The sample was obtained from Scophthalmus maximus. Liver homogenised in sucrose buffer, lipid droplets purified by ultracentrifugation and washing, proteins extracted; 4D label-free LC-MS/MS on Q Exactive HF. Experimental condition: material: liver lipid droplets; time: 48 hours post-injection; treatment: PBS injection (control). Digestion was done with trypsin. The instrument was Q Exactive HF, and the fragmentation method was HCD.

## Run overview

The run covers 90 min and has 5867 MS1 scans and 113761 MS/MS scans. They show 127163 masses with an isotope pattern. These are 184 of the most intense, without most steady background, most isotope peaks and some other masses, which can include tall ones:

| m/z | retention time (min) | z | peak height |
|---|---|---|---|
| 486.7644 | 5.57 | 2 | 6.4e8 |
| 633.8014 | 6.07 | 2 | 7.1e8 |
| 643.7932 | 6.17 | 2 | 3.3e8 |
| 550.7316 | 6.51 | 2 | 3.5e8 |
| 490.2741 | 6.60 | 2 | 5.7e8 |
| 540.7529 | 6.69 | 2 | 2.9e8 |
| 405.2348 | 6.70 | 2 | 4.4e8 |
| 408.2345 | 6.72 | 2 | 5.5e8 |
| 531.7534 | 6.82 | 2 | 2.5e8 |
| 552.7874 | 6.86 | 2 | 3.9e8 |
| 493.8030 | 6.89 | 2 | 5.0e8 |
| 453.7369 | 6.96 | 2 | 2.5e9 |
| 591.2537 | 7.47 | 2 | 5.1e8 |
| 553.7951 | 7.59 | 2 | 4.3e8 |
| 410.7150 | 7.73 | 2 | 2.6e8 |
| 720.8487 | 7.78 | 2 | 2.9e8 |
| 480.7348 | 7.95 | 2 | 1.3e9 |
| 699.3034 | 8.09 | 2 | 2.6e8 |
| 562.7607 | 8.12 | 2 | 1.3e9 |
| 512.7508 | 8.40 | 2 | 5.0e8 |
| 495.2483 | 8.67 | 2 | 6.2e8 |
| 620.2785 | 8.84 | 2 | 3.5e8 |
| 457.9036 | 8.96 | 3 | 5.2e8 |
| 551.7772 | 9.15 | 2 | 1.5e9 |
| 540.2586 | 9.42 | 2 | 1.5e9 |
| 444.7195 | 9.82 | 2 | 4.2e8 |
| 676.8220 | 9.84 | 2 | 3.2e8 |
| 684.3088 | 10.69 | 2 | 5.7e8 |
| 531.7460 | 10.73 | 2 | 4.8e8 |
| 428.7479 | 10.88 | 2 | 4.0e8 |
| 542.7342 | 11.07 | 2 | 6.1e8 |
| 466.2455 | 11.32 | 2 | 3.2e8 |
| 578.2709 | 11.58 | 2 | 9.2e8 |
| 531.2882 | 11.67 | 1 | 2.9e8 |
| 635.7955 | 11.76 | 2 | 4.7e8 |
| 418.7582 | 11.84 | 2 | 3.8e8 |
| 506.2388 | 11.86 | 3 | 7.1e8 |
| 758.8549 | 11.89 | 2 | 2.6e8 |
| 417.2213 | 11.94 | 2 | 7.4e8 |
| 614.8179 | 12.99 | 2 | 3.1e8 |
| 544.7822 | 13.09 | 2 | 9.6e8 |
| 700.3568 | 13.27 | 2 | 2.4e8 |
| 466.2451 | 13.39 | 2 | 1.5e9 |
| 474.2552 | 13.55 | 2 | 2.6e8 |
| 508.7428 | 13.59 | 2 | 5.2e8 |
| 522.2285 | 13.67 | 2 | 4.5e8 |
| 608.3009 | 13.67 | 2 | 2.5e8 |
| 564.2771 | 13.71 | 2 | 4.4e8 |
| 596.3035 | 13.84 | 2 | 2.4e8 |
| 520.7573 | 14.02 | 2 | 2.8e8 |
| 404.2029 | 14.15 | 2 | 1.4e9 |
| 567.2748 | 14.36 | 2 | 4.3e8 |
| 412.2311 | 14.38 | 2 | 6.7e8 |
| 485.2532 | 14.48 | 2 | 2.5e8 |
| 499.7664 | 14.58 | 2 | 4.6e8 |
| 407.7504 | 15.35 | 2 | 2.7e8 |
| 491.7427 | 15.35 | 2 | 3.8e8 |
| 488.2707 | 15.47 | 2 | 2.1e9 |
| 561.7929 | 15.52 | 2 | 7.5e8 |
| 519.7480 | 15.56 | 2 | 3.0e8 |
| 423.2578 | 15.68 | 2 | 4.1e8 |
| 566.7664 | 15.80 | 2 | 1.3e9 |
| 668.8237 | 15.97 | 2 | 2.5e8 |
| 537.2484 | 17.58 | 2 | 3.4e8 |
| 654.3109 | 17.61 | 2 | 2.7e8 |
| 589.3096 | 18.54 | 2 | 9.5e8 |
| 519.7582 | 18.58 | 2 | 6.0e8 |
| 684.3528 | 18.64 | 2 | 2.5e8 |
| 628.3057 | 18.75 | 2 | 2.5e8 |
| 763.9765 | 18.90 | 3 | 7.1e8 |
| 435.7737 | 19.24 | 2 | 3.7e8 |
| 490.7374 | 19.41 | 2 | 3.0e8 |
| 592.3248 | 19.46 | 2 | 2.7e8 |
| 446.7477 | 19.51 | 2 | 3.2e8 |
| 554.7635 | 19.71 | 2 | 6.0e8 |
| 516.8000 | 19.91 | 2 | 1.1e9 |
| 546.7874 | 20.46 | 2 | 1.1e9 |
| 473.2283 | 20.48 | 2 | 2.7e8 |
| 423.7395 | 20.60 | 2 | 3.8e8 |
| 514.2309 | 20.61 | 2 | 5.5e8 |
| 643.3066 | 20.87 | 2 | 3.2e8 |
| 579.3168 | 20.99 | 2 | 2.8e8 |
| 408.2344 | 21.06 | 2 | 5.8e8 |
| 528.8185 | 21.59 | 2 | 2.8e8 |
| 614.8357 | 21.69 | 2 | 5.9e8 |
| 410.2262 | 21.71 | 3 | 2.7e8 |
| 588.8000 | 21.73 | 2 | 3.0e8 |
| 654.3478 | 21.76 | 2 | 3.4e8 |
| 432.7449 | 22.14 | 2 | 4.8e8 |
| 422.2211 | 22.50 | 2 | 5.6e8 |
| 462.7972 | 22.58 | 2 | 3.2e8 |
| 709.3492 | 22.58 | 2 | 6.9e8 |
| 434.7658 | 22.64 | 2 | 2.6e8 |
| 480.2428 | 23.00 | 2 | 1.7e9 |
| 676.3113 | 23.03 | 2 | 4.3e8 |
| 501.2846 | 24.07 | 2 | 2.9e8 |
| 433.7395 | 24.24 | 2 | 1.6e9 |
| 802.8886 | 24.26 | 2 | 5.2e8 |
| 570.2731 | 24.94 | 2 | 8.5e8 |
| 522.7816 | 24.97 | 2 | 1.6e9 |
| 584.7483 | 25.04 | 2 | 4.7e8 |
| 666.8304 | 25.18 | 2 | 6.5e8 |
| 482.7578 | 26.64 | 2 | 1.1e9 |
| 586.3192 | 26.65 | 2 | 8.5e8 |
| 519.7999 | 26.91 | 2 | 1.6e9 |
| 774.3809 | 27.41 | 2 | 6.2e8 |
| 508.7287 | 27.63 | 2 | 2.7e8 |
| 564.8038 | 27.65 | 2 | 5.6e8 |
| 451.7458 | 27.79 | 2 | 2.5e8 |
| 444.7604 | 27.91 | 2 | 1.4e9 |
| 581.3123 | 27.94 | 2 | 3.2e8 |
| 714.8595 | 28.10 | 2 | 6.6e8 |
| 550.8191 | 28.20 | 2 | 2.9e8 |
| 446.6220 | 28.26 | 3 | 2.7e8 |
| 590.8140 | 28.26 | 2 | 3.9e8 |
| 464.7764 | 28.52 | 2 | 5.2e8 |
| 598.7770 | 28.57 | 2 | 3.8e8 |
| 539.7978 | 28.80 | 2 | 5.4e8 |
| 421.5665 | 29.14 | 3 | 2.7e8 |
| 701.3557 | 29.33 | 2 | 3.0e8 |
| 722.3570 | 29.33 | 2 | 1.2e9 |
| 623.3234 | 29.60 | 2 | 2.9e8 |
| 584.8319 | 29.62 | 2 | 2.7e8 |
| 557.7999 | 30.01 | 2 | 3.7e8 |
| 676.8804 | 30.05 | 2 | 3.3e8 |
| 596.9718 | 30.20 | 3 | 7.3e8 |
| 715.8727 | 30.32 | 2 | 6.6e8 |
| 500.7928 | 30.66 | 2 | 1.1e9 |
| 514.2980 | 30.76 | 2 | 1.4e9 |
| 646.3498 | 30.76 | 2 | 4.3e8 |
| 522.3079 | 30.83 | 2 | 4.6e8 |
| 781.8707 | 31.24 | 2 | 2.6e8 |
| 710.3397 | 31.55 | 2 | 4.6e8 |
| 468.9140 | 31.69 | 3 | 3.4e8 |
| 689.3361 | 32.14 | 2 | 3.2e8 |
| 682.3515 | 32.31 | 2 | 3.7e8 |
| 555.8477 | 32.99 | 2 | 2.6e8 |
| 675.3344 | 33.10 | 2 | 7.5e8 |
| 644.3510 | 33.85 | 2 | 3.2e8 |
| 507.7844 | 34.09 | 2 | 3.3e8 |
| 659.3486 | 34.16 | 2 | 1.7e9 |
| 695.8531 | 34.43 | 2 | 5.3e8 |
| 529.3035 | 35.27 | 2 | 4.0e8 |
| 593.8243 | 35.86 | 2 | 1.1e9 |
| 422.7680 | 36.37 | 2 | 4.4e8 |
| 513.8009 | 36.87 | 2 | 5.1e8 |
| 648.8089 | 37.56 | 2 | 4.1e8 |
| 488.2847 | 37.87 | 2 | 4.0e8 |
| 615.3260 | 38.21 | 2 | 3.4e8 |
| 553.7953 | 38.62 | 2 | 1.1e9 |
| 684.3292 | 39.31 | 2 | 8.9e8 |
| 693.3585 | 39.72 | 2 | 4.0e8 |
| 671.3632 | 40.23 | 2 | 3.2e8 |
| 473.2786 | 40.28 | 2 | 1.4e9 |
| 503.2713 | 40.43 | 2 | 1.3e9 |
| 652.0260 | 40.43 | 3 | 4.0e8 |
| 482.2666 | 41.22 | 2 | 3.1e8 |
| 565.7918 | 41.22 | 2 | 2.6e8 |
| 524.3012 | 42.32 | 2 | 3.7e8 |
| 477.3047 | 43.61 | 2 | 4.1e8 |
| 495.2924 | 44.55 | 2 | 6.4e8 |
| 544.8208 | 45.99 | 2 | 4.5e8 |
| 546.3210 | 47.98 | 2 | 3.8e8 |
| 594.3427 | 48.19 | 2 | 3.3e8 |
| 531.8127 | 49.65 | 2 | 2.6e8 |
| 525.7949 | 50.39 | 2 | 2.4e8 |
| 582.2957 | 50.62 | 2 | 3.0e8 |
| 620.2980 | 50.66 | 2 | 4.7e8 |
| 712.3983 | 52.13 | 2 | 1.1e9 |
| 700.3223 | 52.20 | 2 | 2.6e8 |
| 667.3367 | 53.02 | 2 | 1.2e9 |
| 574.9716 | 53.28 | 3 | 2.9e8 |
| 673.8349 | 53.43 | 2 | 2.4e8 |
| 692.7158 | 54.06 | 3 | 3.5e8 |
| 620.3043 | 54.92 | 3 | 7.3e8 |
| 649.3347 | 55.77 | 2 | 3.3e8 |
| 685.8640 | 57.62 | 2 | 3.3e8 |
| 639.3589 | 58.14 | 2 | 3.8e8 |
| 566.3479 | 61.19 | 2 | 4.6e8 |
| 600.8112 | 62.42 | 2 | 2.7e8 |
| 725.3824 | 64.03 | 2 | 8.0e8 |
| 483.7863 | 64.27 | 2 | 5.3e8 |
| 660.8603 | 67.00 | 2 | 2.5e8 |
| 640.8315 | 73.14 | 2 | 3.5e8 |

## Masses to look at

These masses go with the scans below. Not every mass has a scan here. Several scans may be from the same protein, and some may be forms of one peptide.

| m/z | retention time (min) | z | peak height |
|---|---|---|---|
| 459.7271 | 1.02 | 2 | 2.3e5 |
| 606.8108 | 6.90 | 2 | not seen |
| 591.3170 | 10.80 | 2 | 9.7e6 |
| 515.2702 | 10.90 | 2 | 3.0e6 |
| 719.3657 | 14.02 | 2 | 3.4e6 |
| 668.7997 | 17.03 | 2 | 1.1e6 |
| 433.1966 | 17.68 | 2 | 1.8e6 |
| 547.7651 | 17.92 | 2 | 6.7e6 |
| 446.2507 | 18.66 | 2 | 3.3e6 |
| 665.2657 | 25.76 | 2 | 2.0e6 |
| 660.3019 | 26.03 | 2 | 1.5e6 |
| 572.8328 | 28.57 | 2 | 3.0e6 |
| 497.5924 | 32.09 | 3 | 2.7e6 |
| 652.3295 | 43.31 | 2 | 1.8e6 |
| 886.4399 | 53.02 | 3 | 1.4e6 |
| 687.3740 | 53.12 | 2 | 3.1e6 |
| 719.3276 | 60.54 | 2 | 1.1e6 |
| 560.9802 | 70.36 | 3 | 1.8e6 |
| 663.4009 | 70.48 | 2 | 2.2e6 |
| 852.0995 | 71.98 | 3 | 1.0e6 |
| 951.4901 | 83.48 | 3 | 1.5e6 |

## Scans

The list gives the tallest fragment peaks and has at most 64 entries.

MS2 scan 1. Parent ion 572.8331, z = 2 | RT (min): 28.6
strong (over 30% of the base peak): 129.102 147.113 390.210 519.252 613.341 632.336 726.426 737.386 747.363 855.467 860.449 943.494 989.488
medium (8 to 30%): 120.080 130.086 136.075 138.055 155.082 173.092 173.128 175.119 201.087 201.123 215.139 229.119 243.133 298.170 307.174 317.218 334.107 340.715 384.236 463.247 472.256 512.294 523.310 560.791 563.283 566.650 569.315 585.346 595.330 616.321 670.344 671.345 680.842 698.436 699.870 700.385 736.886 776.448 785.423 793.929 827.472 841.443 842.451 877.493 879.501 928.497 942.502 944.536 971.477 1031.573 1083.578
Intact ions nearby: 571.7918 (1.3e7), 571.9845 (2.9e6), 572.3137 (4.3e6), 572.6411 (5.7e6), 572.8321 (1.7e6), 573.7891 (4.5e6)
Leading candidate: LSSEQLQLVK
Confidence: 0.90
Fragment assignments: 129.10 is y1-H2O, 130.09 is y1-NH3, 147.11 is y1, 173.13 is a2, 201.12 is b2, 944.54 is y8, 1031.57 is y9
Likely also present: RQVQTLEIDLESQR, charge 3, m/z 572.31; its peaks: 175.12 is y1, 384.24 is b3, 390.21 is y3, 512.29 is b4, 519.25 is y4, 613.34 is b5, 632.34 is y5, 726.43 is b6, 747.36 is y6, 855.47 is b7, 860.45 is y7, 989.49 is y8, 1083.58 is b9

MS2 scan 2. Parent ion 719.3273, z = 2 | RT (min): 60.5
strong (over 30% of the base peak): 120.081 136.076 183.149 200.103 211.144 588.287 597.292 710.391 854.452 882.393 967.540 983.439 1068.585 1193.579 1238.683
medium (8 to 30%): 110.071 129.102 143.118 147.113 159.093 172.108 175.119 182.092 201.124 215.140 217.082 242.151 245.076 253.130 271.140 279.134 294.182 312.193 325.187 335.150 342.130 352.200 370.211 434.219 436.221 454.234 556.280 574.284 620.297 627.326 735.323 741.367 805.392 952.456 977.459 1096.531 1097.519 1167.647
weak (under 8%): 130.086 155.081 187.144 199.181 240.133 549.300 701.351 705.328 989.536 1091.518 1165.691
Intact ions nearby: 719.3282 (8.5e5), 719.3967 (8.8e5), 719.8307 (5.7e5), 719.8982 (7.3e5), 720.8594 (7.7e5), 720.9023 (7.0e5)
Leading candidate: DEPLTFDWVC[Carbamidomethyl]R
Confidence: 0.99
Fragment assignments: 120.08 is imm F, 159.09 is imm W, 175.12 is y1, 217.08 is a2, 245.08 is b2, 294.18 is internal PLT-H2O, 312.19 is internal PLT, 335.15 is y2, 342.13 is b3, 434.22 is y3, 574.28 is internal PLTFD, 588.29 is y9-H2O^2+, 597.29 is y9^2+, 620.30 is y4, 735.32 is y5, 882.39 is y6, 983.44 is y7, 1096.53 is y8, 1193.58 is y9
Likely also present: QAAVTILNAYFAR, charge 2, m/z 719.40; its peaks: 200.10 is b2, 271.14 is b3, 370.21 is b4, 627.33 is y5, 741.37 is y6, 854.45 is y7, 967.54 is y8, 1068.59 is y9, 1167.65 is y10, 1238.68 is y11

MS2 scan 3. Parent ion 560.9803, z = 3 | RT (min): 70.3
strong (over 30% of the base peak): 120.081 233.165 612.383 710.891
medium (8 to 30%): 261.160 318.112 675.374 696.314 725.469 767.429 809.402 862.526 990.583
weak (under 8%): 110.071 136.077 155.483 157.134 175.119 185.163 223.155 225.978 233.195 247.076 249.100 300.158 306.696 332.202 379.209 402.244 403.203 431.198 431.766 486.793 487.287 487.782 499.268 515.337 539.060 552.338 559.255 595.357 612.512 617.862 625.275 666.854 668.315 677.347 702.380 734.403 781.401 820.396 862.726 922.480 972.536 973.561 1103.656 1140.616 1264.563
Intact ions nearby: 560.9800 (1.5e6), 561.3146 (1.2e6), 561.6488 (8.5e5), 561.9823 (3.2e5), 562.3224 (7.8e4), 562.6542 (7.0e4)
Leading candidate: FLADMIQHIPLNLR
Confidence: 0.99
Fragment assignments: 110.07 is imm H, 120.08 is imm F, 175.12 is y1, 233.17 is a2, 247.08 is internal DM, 261.16 is b2, 300.16 is internal LAD, 306.70 is y5^2+, 318.11 is internal ADM, 332.20 is b3, 379.21 is internal IQH, 402.24 is y3, 431.20 is internal LADM, 431.77 is y7^2+, 487.29 is y8-NH3^2+, 515.34 is y4, 552.34 is y9^2+, 595.36 is y5-NH3, 612.38 is y5, 617.86 is y10^2+, 666.85 is y11-NH3^2+, 675.37 is y11^2+, 702.38 is y12-NH3^2+, 710.89 is y12^2+, 725.47 is y6, 767.43 is y13^2+, 862.53 is y7, 973.56 is y8-NH3, 990.58 is y8, 1103.66 is y9

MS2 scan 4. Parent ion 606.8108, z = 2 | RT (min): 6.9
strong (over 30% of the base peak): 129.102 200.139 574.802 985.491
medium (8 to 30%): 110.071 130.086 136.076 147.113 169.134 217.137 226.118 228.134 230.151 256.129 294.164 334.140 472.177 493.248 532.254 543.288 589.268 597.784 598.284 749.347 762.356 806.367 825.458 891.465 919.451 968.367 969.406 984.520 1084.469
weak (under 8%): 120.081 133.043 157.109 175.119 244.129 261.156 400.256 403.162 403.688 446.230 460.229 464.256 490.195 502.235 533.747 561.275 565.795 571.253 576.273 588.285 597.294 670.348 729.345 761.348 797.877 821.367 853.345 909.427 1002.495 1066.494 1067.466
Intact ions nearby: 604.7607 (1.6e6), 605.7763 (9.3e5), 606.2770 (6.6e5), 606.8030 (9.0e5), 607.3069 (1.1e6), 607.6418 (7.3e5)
Leading candidate: no reliable match
A peptide near this m/z would explain some peaks: RHPGWDGIM[Oxidation]K, charge 2, m/z 606.80; its peaks: 147.11 is y1, 464.26 is y4, 749.35 is b6, 806.37 is b7, 919.45 is b8, 1066.49 is b9

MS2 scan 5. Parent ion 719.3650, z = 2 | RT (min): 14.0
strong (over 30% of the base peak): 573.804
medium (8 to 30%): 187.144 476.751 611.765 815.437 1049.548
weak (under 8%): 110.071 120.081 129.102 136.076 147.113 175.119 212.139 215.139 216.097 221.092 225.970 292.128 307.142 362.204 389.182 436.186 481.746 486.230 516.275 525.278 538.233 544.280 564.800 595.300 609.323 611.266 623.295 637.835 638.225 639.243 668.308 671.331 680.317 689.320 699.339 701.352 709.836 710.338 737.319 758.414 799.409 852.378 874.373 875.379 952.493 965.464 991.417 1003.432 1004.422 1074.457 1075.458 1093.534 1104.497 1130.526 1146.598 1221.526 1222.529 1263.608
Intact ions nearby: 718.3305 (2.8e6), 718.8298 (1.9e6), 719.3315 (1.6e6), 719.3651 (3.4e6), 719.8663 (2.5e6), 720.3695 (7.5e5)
Leading candidate: YGAPPHGGGGIGLER
Confidence: 0.99
Fragment assignments: 110.07 is imm H, 136.08 is imm Y, 175.12 is y1, 221.09 is b2, 292.13 is b3, 389.18 is b4, 476.75 is y10^2+, 486.23 is b5, 516.28 is y11-H2O^2+, 525.28 is y11^2+, 564.80 is y12-H2O^2+, 573.80 is y12^2+, 595.30 is a6, 609.32 is y13^2+, 623.30 is b6, 637.84 is y14^2+, 680.32 is b7, 758.41 is y8, 815.44 is y9, 952.49 is y10, 1049.55 is y11, 1146.60 is y12, 1263.61 is b14
Likely also present: TIFAEHVSDEC[Carbamidomethyl]K, charge 2, m/z 718.33; its peaks: 147.11 is y1, 215.14 is b2, 307.14 is y2, 436.19 is y3, 874.37 is y7, 1074.46 is y9, 1221.53 is y10

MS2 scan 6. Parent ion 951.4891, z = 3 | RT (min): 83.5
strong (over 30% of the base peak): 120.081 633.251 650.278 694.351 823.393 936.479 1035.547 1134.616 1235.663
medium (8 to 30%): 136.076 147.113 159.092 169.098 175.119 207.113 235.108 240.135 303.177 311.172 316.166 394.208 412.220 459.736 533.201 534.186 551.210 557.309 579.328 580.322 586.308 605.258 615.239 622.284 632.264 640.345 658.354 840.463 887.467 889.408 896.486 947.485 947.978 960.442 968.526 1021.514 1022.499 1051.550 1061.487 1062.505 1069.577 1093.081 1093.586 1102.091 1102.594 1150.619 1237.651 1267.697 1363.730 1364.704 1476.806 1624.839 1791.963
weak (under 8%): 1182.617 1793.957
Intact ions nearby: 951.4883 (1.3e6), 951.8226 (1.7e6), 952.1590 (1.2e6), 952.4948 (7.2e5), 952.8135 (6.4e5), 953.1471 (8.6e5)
Leading candidate: SFSDNVPAAATPAFLQTVVLEDYLQR
Confidence: 0.99
Fragment assignments: 120.08 is imm F, 136.08 is imm Y, 169.10 is internal PA, 175.12 is y1, 207.11 is a2, 235.11 is b2, 240.14 is internal PAA, 303.18 is y2, 311.17 is internal NVP, 316.17 is internal PAF, 412.22 is internal PAAAT, 459.74 is y7-H2O^2+, 533.20 is b5-H2O, 534.19 is b5-NH3, 551.21 is b5, 557.31 is internal PAFLQ, 579.33 is y4, 622.28 is a6, 632.26 is b6-H2O, 633.25 is b6-NH3, 650.28 is b6, 658.35 is internal PAFLQT, 694.35 is y5, 823.39 is y6, 889.41 is b9, 896.49 is y15^2+, 936.48 is y7, 960.44 is b10, 1035.55 is y8, 1061.49 is b11, 1093.08 is y20-H2O^2+, 1093.59 is y20-NH3^2+, 1102.09 is y20^2+, 1102.59 is y20^2+ iso1, 1134.62 is y9, 1235.66 is y10, 1363.73 is y11, 1476.81 is y12, 1791.96 is y15

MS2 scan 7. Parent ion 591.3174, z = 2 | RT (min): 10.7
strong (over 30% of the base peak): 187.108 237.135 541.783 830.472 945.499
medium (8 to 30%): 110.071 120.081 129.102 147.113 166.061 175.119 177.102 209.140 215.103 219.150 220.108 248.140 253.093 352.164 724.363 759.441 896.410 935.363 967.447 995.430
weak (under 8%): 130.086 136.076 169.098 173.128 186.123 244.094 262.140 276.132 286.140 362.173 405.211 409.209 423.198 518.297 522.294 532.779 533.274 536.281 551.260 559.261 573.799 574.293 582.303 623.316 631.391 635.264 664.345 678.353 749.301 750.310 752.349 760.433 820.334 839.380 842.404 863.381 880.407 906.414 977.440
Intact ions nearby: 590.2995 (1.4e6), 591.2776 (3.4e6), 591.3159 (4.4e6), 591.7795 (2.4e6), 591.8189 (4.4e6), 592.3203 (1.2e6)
Leading candidate: VHDAQLLTER
Confidence: 0.99
Fragment assignments: 110.07 is imm H, 175.12 is y1, 209.14 is a2, 237.14 is b2, 253.09 is internal HD, 276.13 is b5^2+, 352.16 is b3, 405.21 is y3, 423.20 is b4, 518.30 is y4, 532.78 is y9-H2O^2+, 533.27 is y9-NH3^2+, 541.78 is y9^2+, 551.26 is b5, 664.35 is b6, 759.44 is y6, 830.47 is y7, 945.50 is y8
Likely also present: DVAGDTSGNFAK, charge 2, m/z 591.28; its peaks: 147.11 is y1, 215.10 is b2, 286.14 is b3, 536.28 is y5, 623.32 is y6, 724.36 is y7, 896.41 is y9, 967.45 is y10

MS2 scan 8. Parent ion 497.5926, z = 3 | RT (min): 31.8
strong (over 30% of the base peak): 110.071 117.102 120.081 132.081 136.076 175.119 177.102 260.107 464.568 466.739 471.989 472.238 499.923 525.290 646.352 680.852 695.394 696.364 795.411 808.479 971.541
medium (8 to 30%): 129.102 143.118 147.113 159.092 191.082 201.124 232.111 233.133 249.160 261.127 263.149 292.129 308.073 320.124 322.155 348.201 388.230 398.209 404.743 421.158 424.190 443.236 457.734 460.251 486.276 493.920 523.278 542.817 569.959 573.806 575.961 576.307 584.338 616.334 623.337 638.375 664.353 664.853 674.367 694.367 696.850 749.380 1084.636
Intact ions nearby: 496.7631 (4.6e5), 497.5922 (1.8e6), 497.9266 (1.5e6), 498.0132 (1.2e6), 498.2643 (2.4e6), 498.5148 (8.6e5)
Leading candidate: VC[Carbamidomethyl]M[Oxidation]LYLGLHNVR
Confidence: 0.99
Fragment assignments: 110.07 is imm H, 136.08 is imm Y, 175.12 is y1, 232.11 is a2, 260.11 is b2, 263.15 is y4^2+, 348.20 is y6^2+, 388.23 is y3, 404.74 is y7^2+, 421.16 is internal C[Carbamidomethyl]M[Oxidation]L, 424.19 is internal M[Oxidation]LY, 464.57 is y11^3+, 486.28 is y8^2+, 525.29 is y4, 542.82 is y9^2+, 584.34 is y10-CH4SO^2+, 616.33 is y10^2+, 638.38 is y5, 695.39 is y6, 808.48 is y7, 971.54 is y8, 1084.64 is y9

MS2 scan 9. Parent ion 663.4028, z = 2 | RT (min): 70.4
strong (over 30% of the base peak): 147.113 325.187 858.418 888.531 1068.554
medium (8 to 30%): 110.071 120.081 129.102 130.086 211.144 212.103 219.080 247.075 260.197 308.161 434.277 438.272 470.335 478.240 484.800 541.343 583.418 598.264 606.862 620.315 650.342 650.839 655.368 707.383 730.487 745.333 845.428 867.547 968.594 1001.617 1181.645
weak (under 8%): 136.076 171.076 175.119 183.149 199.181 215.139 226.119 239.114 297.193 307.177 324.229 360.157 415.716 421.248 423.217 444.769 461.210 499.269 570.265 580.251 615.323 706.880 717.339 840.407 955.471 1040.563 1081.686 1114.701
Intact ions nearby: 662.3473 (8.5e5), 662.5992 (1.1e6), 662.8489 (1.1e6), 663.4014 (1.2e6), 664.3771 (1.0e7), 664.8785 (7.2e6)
Leading candidate: NPLLPVQLYLR
Confidence: 0.90
Fragment assignments: 136.08 is imm Y, 175.12 is y1, 212.10 is b2, 297.19 is a3, 307.18 is b3-H2O, 308.16 is b3-NH3, 324.23 is internal PLL, 325.19 is b3, 421.25 is b4-NH3, 438.27 is b4, 444.77 is y7^2+, 888.53 is y7, 1001.62 is y8, 1114.70 is y9
Likely also present: DMLTHFLPIIK, charge 2, m/z 664.38; its peaks: 147.11 is y1, 247.08 is b2, 260.20 is y2, 360.16 is b3, 461.21 is b4, 470.34 is y4, 583.42 is y5, 598.26 is b5, 730.49 is y6, 745.33 is b6, 858.42 is b7, 867.55 is y7, 955.47 is b8, 968.59 is y8, 1068.55 is b9, 1181.65 is b10

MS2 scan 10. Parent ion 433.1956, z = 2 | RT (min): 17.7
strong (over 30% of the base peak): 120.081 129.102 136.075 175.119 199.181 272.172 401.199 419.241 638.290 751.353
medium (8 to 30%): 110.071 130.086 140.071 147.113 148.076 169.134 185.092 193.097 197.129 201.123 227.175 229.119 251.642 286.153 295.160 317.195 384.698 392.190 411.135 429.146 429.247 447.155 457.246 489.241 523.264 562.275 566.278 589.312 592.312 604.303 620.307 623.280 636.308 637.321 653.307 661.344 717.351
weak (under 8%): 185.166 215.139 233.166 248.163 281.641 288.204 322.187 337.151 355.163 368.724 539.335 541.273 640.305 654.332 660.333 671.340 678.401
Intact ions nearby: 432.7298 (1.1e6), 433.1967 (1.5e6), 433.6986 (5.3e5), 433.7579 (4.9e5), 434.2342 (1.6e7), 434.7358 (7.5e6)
Leading candidate: [Gln->pyro-Glu]-QTSM[Oxidation]FPR
Confidence: 0.99
Fragment assignments: 120.08 is imm F, 175.12 is y1, 185.09 is a2, 272.17 is y2, 401.20 is parent-CH4SO^2+, 419.24 is y3, 429.15 is b4-H2O, 447.16 is b4, 566.28 is y4, 589.31 is y5-CH4SO, 653.31 is y5

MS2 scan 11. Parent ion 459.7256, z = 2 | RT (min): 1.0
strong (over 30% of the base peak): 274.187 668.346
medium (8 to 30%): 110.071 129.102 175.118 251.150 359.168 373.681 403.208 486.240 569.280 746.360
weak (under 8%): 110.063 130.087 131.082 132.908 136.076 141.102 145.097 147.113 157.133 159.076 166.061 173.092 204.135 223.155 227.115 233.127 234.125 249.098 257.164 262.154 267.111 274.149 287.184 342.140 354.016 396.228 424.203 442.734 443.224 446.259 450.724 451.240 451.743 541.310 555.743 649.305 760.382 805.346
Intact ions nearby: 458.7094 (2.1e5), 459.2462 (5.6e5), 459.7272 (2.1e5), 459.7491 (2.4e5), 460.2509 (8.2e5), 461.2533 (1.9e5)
Leading candidate: ATPYHSSR
Confidence: 0.99
Fragment assignments: 110.07 is imm H, 136.08 is imm Y, 145.10 is a2, 173.09 is b2, 175.12 is y1, 262.15 is y2, 373.68 is y6^2+, 424.20 is y7^2+, 450.72 is parent-H2O^2+, 486.24 is y4, 649.31 is y5, 746.36 is y6

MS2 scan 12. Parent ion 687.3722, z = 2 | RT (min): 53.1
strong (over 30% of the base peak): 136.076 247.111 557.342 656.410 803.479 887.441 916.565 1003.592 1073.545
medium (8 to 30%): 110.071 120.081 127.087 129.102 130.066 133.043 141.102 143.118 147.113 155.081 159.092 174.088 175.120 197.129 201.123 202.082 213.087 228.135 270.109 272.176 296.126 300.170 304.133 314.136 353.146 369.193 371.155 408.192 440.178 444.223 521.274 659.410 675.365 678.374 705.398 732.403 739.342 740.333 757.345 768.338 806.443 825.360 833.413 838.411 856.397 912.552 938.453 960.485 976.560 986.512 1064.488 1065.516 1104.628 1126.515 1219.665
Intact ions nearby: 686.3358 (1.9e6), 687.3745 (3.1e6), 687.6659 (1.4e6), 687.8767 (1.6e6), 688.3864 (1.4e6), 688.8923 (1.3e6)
Leading candidate: GPDTSLFVPVSVR
Confidence: 0.99
Fragment assignments: 120.08 is imm F, 127.09 is a2, 155.08 is b2, 175.12 is y1, 197.13 is internal VP, 201.12 is internal SL, 213.09 is internal PD, 270.11 is b3, 296.13 is internal PDT-H2O, 314.14 is internal PDT, 353.15 is b4-H2O, 371.16 is b4, 440.18 is b5-H2O, 557.34 is y5, 656.41 is y6, 678.37 is parent-H2O^2+, 803.48 is y7, 916.57 is y8, 1003.59 is y9, 1104.63 is y10, 1219.67 is y11

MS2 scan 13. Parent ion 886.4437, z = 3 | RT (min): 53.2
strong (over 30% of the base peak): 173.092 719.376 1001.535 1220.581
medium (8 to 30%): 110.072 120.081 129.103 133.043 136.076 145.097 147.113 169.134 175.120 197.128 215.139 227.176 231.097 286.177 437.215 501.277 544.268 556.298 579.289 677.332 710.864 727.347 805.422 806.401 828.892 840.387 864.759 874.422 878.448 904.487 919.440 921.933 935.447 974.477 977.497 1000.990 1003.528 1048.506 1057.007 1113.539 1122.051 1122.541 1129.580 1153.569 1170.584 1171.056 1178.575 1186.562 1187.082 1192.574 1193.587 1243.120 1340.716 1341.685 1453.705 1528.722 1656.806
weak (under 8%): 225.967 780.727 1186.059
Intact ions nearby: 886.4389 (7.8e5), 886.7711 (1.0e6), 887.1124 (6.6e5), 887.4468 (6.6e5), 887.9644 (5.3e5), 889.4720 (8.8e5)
Leading candidate: TAIEEIYRDEPPNQPVTTELWR
Confidence: 0.99
Fragment assignments: 136.08 is imm Y, 145.10 is a2, 169.13 is internal PV-CO, 173.09 is b2, 175.12 is y1, 197.13 is internal PV, 231.10 is internal TE, 286.18 is b3, 437.22 is internal PPNQ, 501.28 is y8^2+, 544.27 is b5, 556.30 is y9-H2O^2+, 710.86 is y12-NH3^2+, 719.38 is y12^2+, 805.42 is y6, 828.89 is b14^2+, 904.49 is y7, 977.50 is b17^2+, 1000.99 is y16^2+, 1001.54 is y8, 1113.54 is y18-NH3^2+, 1122.05 is y18^2+, 1129.58 is y9, 1186.56 is y19^2+, 1220.58 is b10, 1243.12 is y20^2+, 1340.72 is y11, 1528.72 is b13, 1656.81 is b14

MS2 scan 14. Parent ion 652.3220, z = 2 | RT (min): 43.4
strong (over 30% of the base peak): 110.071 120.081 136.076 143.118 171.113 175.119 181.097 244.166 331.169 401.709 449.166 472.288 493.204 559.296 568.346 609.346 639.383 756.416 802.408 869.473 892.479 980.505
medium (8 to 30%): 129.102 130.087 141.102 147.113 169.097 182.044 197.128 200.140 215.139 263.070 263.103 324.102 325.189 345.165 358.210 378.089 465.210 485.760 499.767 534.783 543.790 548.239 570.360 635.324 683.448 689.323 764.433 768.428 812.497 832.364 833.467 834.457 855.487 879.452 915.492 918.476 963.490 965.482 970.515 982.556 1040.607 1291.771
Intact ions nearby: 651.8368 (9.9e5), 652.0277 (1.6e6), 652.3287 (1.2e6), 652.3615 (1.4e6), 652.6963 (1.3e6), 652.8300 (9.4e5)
Leading candidate: ADFDVFHPSLR
Confidence: 0.90
Fragment assignments: 110.07 is imm H, 120.08 is imm F, 175.12 is y1, 358.21 is y3-NH3, 449.17 is b4, 465.21 is b8^2+, 472.29 is y4, 485.76 is y8^2+, 548.24 is b5, 559.30 is y9^2+, 609.35 is y5, 756.42 is y6, 832.36 is b7, 855.49 is y7, 970.52 is y8
Likely also present: VAPEEHPVLLTEAPLNPK, charge 3, m/z 652.03; its peaks: 147.11 is y1, 171.11 is b2, 244.17 is y2, 568.35 is y5, 639.38 is y6, 768.43 is y7, 869.47 is y8, 982.56 is y9, 1291.77 is y12

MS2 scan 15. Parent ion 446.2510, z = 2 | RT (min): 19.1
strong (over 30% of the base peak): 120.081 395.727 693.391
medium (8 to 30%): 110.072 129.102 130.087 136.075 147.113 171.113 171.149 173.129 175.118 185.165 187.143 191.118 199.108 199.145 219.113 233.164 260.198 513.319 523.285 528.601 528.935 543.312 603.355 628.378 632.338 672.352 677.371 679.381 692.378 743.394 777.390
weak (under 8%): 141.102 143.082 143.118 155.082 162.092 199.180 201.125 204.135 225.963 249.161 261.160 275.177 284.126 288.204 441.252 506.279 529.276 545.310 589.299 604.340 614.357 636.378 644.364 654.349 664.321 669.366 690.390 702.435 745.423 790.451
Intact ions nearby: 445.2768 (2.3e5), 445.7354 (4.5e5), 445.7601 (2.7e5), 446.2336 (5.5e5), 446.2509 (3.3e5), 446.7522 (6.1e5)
Leading candidate: TPGIFQTK
Confidence: 0.85
Competing matches: anything else, 0.15
Fragment assignments: 120.08 is imm F, 129.10 is y1-H2O, 130.09 is y1-NH3, 147.11 is y1, 171.11 is a2, 199.11 is b2, 395.73 is y7^2+, 523.29 is y4, 636.38 is y5, 693.39 is y6, 790.45 is y7

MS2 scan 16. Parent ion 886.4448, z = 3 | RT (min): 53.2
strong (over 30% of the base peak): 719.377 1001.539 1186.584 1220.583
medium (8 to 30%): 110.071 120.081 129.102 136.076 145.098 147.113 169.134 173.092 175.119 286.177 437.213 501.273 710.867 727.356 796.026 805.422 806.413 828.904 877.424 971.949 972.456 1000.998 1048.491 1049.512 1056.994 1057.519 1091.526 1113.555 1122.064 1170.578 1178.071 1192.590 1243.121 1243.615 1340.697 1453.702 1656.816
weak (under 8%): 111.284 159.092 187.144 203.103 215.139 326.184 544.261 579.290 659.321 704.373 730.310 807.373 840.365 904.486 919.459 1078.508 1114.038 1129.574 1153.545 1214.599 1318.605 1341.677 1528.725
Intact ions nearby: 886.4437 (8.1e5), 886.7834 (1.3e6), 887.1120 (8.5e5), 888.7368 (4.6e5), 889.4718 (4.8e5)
Same precursor as scan 13 and at about the same time. Shared peaks include scan 13's y8, y8^2+, y11, y12^2+, y16^2+, y18^2+, y19^2+ and y20^2+.
Leading candidate: TAIEEIYRDEPPNQPVTTELWR
Confidence: 0.99
Fragment assignments: 136.08 is imm Y, 145.10 is a2, 159.09 is imm W, 173.09 is b2, 175.12 is y1, 203.10 is internal TT, 286.18 is b3, 437.21 is internal PPNQ, 501.27 is y8^2+, 544.26 is b5, 659.32 is b11^2+, 704.37 is y5, 710.87 is y12-NH3^2+, 719.38 is y12^2+, 805.42 is y6, 828.90 is b14^2+, 877.42 is b15^2+, 904.49 is y7, 919.46 is y15^2+, 1001.00 is y16^2+, 1001.54 is y8, 1091.53 is b9, 1113.56 is y18-NH3^2+, 1122.06 is y18^2+, 1178.07 is y19-NH3^2+, 1186.58 is y19^2+, 1192.59 is a10, 1220.58 is b10, 1243.12 is y20^2+, 1243.62 is y20^2+ iso1, 1340.70 is y11, 1528.73 is b13

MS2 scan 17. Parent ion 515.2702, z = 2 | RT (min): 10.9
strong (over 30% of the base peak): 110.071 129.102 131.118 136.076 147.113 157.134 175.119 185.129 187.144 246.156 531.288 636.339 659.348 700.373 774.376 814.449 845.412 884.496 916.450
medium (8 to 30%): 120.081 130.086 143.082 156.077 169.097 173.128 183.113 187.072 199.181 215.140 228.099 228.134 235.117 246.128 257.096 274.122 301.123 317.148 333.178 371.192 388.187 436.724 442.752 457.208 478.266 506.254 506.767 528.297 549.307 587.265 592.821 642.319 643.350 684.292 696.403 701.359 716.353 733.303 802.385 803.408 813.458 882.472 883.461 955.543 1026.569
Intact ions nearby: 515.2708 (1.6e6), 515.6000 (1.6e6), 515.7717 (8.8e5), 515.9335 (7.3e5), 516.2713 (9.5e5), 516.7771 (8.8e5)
Leading candidate: LAADQGLDAR
Confidence: 0.99
Fragment assignments: 157.13 is a2, 175.12 is y1, 185.13 is b2, 246.16 is y2, 371.19 is b4, 531.29 is y5, 642.32 is y6-NH3, 659.35 is y6, 774.38 is y7, 845.41 is y8, 916.45 is y9
Likely also present: LC[Carbamidomethyl]SSAAAALGKPQDR, charge 3, m/z 515.60; its peaks: 274.12 is b2, 643.35 is y5, 700.37 is y6, 813.46 is y7, 884.50 is y8, 1026.57 is y10

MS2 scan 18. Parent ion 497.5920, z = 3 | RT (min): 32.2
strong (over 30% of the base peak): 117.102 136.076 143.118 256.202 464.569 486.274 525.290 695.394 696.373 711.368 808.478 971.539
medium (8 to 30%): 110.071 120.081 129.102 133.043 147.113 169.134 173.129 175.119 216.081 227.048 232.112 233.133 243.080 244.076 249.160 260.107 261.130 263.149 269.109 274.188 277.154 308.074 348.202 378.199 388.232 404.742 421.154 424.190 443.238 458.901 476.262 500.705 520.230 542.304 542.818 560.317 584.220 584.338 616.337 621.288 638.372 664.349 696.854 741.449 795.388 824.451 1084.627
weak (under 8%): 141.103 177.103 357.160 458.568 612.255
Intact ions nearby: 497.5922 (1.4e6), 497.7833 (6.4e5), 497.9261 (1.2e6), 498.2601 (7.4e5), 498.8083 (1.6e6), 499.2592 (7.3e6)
Same precursor as scan 8 and at about the same time. The peaks in common include scan 8's y7, y7^2+, y8, y8^2+, y9, y9^2+, y10^2+ and y11^3+.
Leading candidate: VC[Carbamidomethyl]M[Oxidation]LYLGLHNVR
Confidence: 0.99
Fragment assignments: 110.07 is imm H, 133.04 is imm C(cam), 136.08 is imm Y, 175.12 is y1, 232.11 is a2, 233.13 is internal M[Oxidation]L-CO, 249.16 is internal LY-CO, 260.11 is b2, 261.13 is internal M[Oxidation]L, 263.15 is y4^2+, 274.19 is y2, 277.15 is internal LY, 308.07 is internal C[Carbamidomethyl]M[Oxidation], 348.20 is y6^2+, 388.23 is y3, 404.74 is y7^2+, 424.19 is internal M[Oxidation]LY, 464.57 is y11^3+, 476.26 is parent-CH4SO^3+, 486.27 is y8^2+, 520.23 is b4, 525.29 is y4, 542.82 is y9^2+, 584.22 is internal C[Carbamidomethyl]M[Oxidation]LY, 584.34 is y10-CH4SO^2+, 616.34 is y10^2+, 638.37 is y5, 695.39 is y6, 808.48 is y7, 971.54 is y8, 1084.63 is y9

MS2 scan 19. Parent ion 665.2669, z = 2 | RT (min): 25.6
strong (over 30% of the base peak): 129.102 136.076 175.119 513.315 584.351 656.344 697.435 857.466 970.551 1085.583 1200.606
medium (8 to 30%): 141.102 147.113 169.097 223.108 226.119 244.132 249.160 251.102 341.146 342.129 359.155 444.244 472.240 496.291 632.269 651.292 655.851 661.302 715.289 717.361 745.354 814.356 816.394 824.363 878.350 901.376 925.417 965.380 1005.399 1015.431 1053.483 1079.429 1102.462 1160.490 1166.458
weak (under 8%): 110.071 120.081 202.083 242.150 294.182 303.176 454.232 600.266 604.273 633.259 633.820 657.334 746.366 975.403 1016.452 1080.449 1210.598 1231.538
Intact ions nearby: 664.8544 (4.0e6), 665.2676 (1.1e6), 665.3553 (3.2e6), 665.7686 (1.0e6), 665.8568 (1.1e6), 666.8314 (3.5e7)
Leading candidate: YSNSYDM[Oxidation]FMR
Confidence: 0.60
Competing matches: YSNSYDMFM[Oxidation]R, 0.35
Fragment assignments (best match): 120.08 is imm F, 136.08 is imm Y, 175.12 is y1, 223.11 is a2, 251.10 is b2, 600.27 is y4, 651.29 is y5-CH4SO, 715.29 is y5, 814.36 is y6-CH4SO, 878.35 is y6, 965.38 is y7, 1015.43 is y8-CH4SO, 1079.43 is y8, 1102.46 is y9-CH4SO, 1166.46 is y9
Likely also present: KDDLC[Carbamidomethyl]LAPIQR, charge 2, m/z 664.85; its peaks: 303.18 is y2, 359.16 is b3, 472.24 is b4, 513.32 is y4, 584.35 is y5, 632.27 is b5, 697.44 is y6, 745.35 is b6, 816.39 is b7, 857.47 is y7, 970.55 is y8, 1200.61 is y10

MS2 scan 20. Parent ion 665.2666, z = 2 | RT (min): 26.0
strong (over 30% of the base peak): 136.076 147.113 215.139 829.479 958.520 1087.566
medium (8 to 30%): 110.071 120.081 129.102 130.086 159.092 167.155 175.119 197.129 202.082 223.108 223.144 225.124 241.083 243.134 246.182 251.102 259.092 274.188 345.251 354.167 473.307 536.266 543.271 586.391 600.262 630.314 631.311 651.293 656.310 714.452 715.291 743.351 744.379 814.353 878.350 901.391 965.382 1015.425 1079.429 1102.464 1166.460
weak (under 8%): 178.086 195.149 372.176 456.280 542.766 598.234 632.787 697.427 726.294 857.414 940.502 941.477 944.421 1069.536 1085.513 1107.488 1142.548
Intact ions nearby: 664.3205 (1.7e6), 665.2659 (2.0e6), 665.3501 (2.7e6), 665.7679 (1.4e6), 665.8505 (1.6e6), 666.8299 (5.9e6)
Leading candidate: YSNSYDMFM[Oxidation]R
Confidence: 0.55
Competing matches: YSNSYDM[Oxidation]FMR, 0.45
Fragment assignments (best match): 120.08 is imm F, 136.08 is imm Y, 175.12 is y1, 223.11 is a2, 251.10 is b2, 536.27 is y4-CH4SO, 600.26 is y4, 651.29 is y5-CH4SO, 715.29 is y5, 814.35 is y6-CH4SO, 878.35 is y6, 901.39 is y7-CH4SO, 965.38 is y7, 1015.43 is y8-CH4SO, 1079.43 is y8, 1102.46 is y9-CH4SO, 1166.46 is y9
Likely also present: ELEEDQIQVVK, charge 2, m/z 665.35; its peaks: 147.11 is y1, 243.13 is b2, 246.18 is y2, 345.25 is y3, 372.18 is b3, 473.31 is y4, 586.39 is y5, 714.45 is y6, 829.48 is y7, 958.52 is y8, 1087.57 is y9

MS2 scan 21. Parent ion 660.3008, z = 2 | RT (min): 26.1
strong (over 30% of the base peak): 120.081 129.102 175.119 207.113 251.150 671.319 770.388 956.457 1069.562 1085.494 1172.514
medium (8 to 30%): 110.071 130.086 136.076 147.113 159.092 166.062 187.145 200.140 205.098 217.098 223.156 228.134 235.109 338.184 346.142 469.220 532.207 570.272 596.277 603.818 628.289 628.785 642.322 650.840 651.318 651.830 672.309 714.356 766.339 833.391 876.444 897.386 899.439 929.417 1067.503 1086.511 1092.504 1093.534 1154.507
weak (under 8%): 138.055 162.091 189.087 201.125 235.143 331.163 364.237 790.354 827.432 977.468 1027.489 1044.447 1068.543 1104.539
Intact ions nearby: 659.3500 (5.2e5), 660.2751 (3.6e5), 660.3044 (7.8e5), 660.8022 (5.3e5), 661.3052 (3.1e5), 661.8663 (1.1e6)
Leading candidate: FSEGEVTTMYR
Confidence: 0.99
Fragment assignments: 120.08 is imm F, 136.08 is imm Y, 175.12 is y1, 201.13 is internal VT, 207.11 is a2, 217.10 is b2-H2O, 235.11 is b2, 338.18 is y2, 346.14 is b3-H2O, 469.22 is y3, 532.21 is b5-H2O, 570.27 is y4, 671.32 is y5, 770.39 is y6, 899.44 is y7, 956.46 is y8, 1085.49 is y9, 1154.51 is y10-H2O, 1172.51 is y10

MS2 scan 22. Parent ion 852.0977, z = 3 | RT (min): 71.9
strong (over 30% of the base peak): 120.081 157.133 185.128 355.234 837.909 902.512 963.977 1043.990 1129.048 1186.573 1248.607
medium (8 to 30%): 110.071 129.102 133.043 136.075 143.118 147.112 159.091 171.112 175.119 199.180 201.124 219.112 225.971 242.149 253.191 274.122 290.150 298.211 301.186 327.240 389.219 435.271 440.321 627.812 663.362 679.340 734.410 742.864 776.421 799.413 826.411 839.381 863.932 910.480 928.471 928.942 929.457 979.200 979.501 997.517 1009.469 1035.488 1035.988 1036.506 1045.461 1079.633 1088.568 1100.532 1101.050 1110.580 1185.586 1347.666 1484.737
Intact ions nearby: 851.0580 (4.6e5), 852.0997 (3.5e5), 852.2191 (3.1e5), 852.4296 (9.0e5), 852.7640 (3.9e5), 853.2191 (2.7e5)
Leading candidate: ALLGLC[Carbamidomethyl]AEEIHVC[Carbamidomethyl]GEPAAIDFIR
Confidence: 0.99
Fragment assignments: 110.07 is imm H, 120.08 is imm F, 133.04 is imm C(cam), 143.12 is internal LG-CO, 157.13 is a2, 171.11 is internal LG, 175.12 is y1, 185.13 is b2, 274.12 is internal LC[Carbamidomethyl], 298.21 is b3, 327.24 is a4, 355.23 is b4, 435.27 is y3, 734.41 is y6, 742.86 is y13^2+, 799.41 is y14^2+, 863.93 is y15^2+, 902.51 is y8, 963.98 is y17^2+, 1035.49 is y18-NH3^2+, 1035.99 is y18-NH3^2+ iso1, 1043.99 is y18^2+, 1088.57 is y10, 1100.53 is y19^2+, 1129.05 is y20^2+, 1185.59 is y21^2+, 1248.61 is y11, 1347.67 is y12, 1484.74 is y13

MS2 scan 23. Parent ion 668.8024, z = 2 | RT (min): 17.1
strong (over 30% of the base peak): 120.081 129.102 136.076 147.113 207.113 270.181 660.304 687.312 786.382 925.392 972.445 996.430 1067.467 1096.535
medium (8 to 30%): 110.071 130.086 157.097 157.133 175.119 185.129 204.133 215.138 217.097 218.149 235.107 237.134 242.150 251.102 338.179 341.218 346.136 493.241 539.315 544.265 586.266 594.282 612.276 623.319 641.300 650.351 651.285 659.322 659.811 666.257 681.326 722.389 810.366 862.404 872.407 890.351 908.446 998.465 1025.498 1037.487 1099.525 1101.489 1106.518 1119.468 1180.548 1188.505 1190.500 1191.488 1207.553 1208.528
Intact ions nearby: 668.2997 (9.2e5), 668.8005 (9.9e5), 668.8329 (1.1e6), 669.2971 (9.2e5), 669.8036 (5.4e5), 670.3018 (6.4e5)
Leading candidate: FSEGEVTTM[Oxidation]YR selected as M+1
Confidence: 0.99
Fragment assignments: 120.08 is imm F, 136.08 is imm Y, 175.12 is y1, 207.11 is a2, 217.10 is b2-H2O, 235.11 is b2, 338.18 is y2, 346.14 is b3-H2O, 586.27 is y4, 623.32 is y5-CH4SO, 687.31 is y5, 786.38 is y6, 908.45 is y8-CH4SO, 972.45 is y8, 1037.49 is y9-CH4SO, 1101.49 is y9

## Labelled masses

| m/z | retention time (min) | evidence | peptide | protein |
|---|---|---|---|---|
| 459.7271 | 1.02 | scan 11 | ATPYHSSR | NADH dehydrogenase (ubiquinone) complex I, assembly factor 6 (A0A2U9CJD4) |
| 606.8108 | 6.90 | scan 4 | unlabelled | - |
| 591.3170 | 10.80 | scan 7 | VHDAQLLTER | DARS1 |
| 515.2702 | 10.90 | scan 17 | LAADQGLDAR | ATP-dependent RNA helicase SUPV3L1, mitochondrial (A0A6A4THU9) |
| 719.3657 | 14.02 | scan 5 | YGAPPHGGGGIGLER | DARS1 |
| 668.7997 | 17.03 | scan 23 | FSEGEVTTM[Oxidation]YR selected as M+1 | ATP-dependent RNA helicase SUPV3L1, mitochondrial (A0A6A4THU9) |
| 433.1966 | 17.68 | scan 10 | [Gln->pyro-Glu]-QTSM[Oxidation]FPR | DARS1 |
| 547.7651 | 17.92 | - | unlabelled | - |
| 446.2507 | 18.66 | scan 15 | TPGIFQTK | a variant or close relative of ATP-dependent RNA helicase SUPV3L1, mitochondrial (A0A6A4THU9) |
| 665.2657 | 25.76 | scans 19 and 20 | YSNSYDM[Oxidation]FMR (site uncertain) | DARS1 |
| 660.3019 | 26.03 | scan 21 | FSEGEVTTMYR | ATP-dependent RNA helicase SUPV3L1, mitochondrial (A0A6A4THU9) |
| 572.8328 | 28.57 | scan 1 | LSSEQLQLVK | ATP-dependent RNA helicase SUPV3L1, mitochondrial (A0A6A4THU9) |
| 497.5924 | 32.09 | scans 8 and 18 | VC[Carbamidomethyl]M[Oxidation]LYLGLHNVR | DARS1 |
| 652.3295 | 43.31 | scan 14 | ADFDVFHPSLR | NADH dehydrogenase (ubiquinone) complex I, assembly factor 6 (A0A2U9CJD4) |
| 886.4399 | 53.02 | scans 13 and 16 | TAIEEIYRDEPPNQPVTTELWR | NADH dehydrogenase (ubiquinone) complex I, assembly factor 6 (A0A2U9CJD4) |
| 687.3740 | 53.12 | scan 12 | GPDTSLFVPVSVR | ATP-dependent RNA helicase SUPV3L1, mitochondrial (A0A6A4THU9) |
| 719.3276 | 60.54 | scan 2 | DEPLTFDWVC[Carbamidomethyl]R | ATP-dependent RNA helicase SUPV3L1, mitochondrial (A0A6A4THU9) |
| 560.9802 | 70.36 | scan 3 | FLADMIQHIPLNLR | ATP-dependent RNA helicase SUPV3L1, mitochondrial (A0A6A4THU9) |
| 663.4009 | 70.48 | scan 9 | NPLLPVQLYLR | NADH dehydrogenase (ubiquinone) complex I, assembly factor 6 (A0A2U9CJD4) |
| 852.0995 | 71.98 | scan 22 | ALLGLC[Carbamidomethyl]AEEIHVC[Carbamidomethyl]GEPAAIDFIR | ATP-dependent RNA helicase SUPV3L1, mitochondrial (A0A6A4THU9) |
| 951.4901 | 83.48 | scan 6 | SFSDNVPAAATPAFLQTVVLEDYLQR | NADH dehydrogenase (ubiquinone) complex I, assembly factor 6 (A0A2U9CJD4) |

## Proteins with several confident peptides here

- Scans 1, 2, 3, 12, 15, 17, 21, 22 and 23: 8 peptides of ATP-dependent RNA helicase SUPV3L1, mitochondrial (F2P81_004647, A0A6A4THU9) or of its close relatives.
- Scans 5, 7, 8, 10, 18, 19 and 20: 5 peptides of Aspartate--tRNA ligase, cytoplasmic (DARS1, A0A2U9C8F6). These scans cover residues 442-451, 462-471 and 491-524 of its 531 residues.
- Scans 6, 9, 11, 13, 14 and 16: 5 peptides of NADH dehydrogenase (ubiquinone) complex I, assembly factor 6 (SMAX5B_005281, A0A2U9CJD4). These scans cover residues 109-130, 211-218, 267-292, 296-306 and 309-319 of its 325 residues.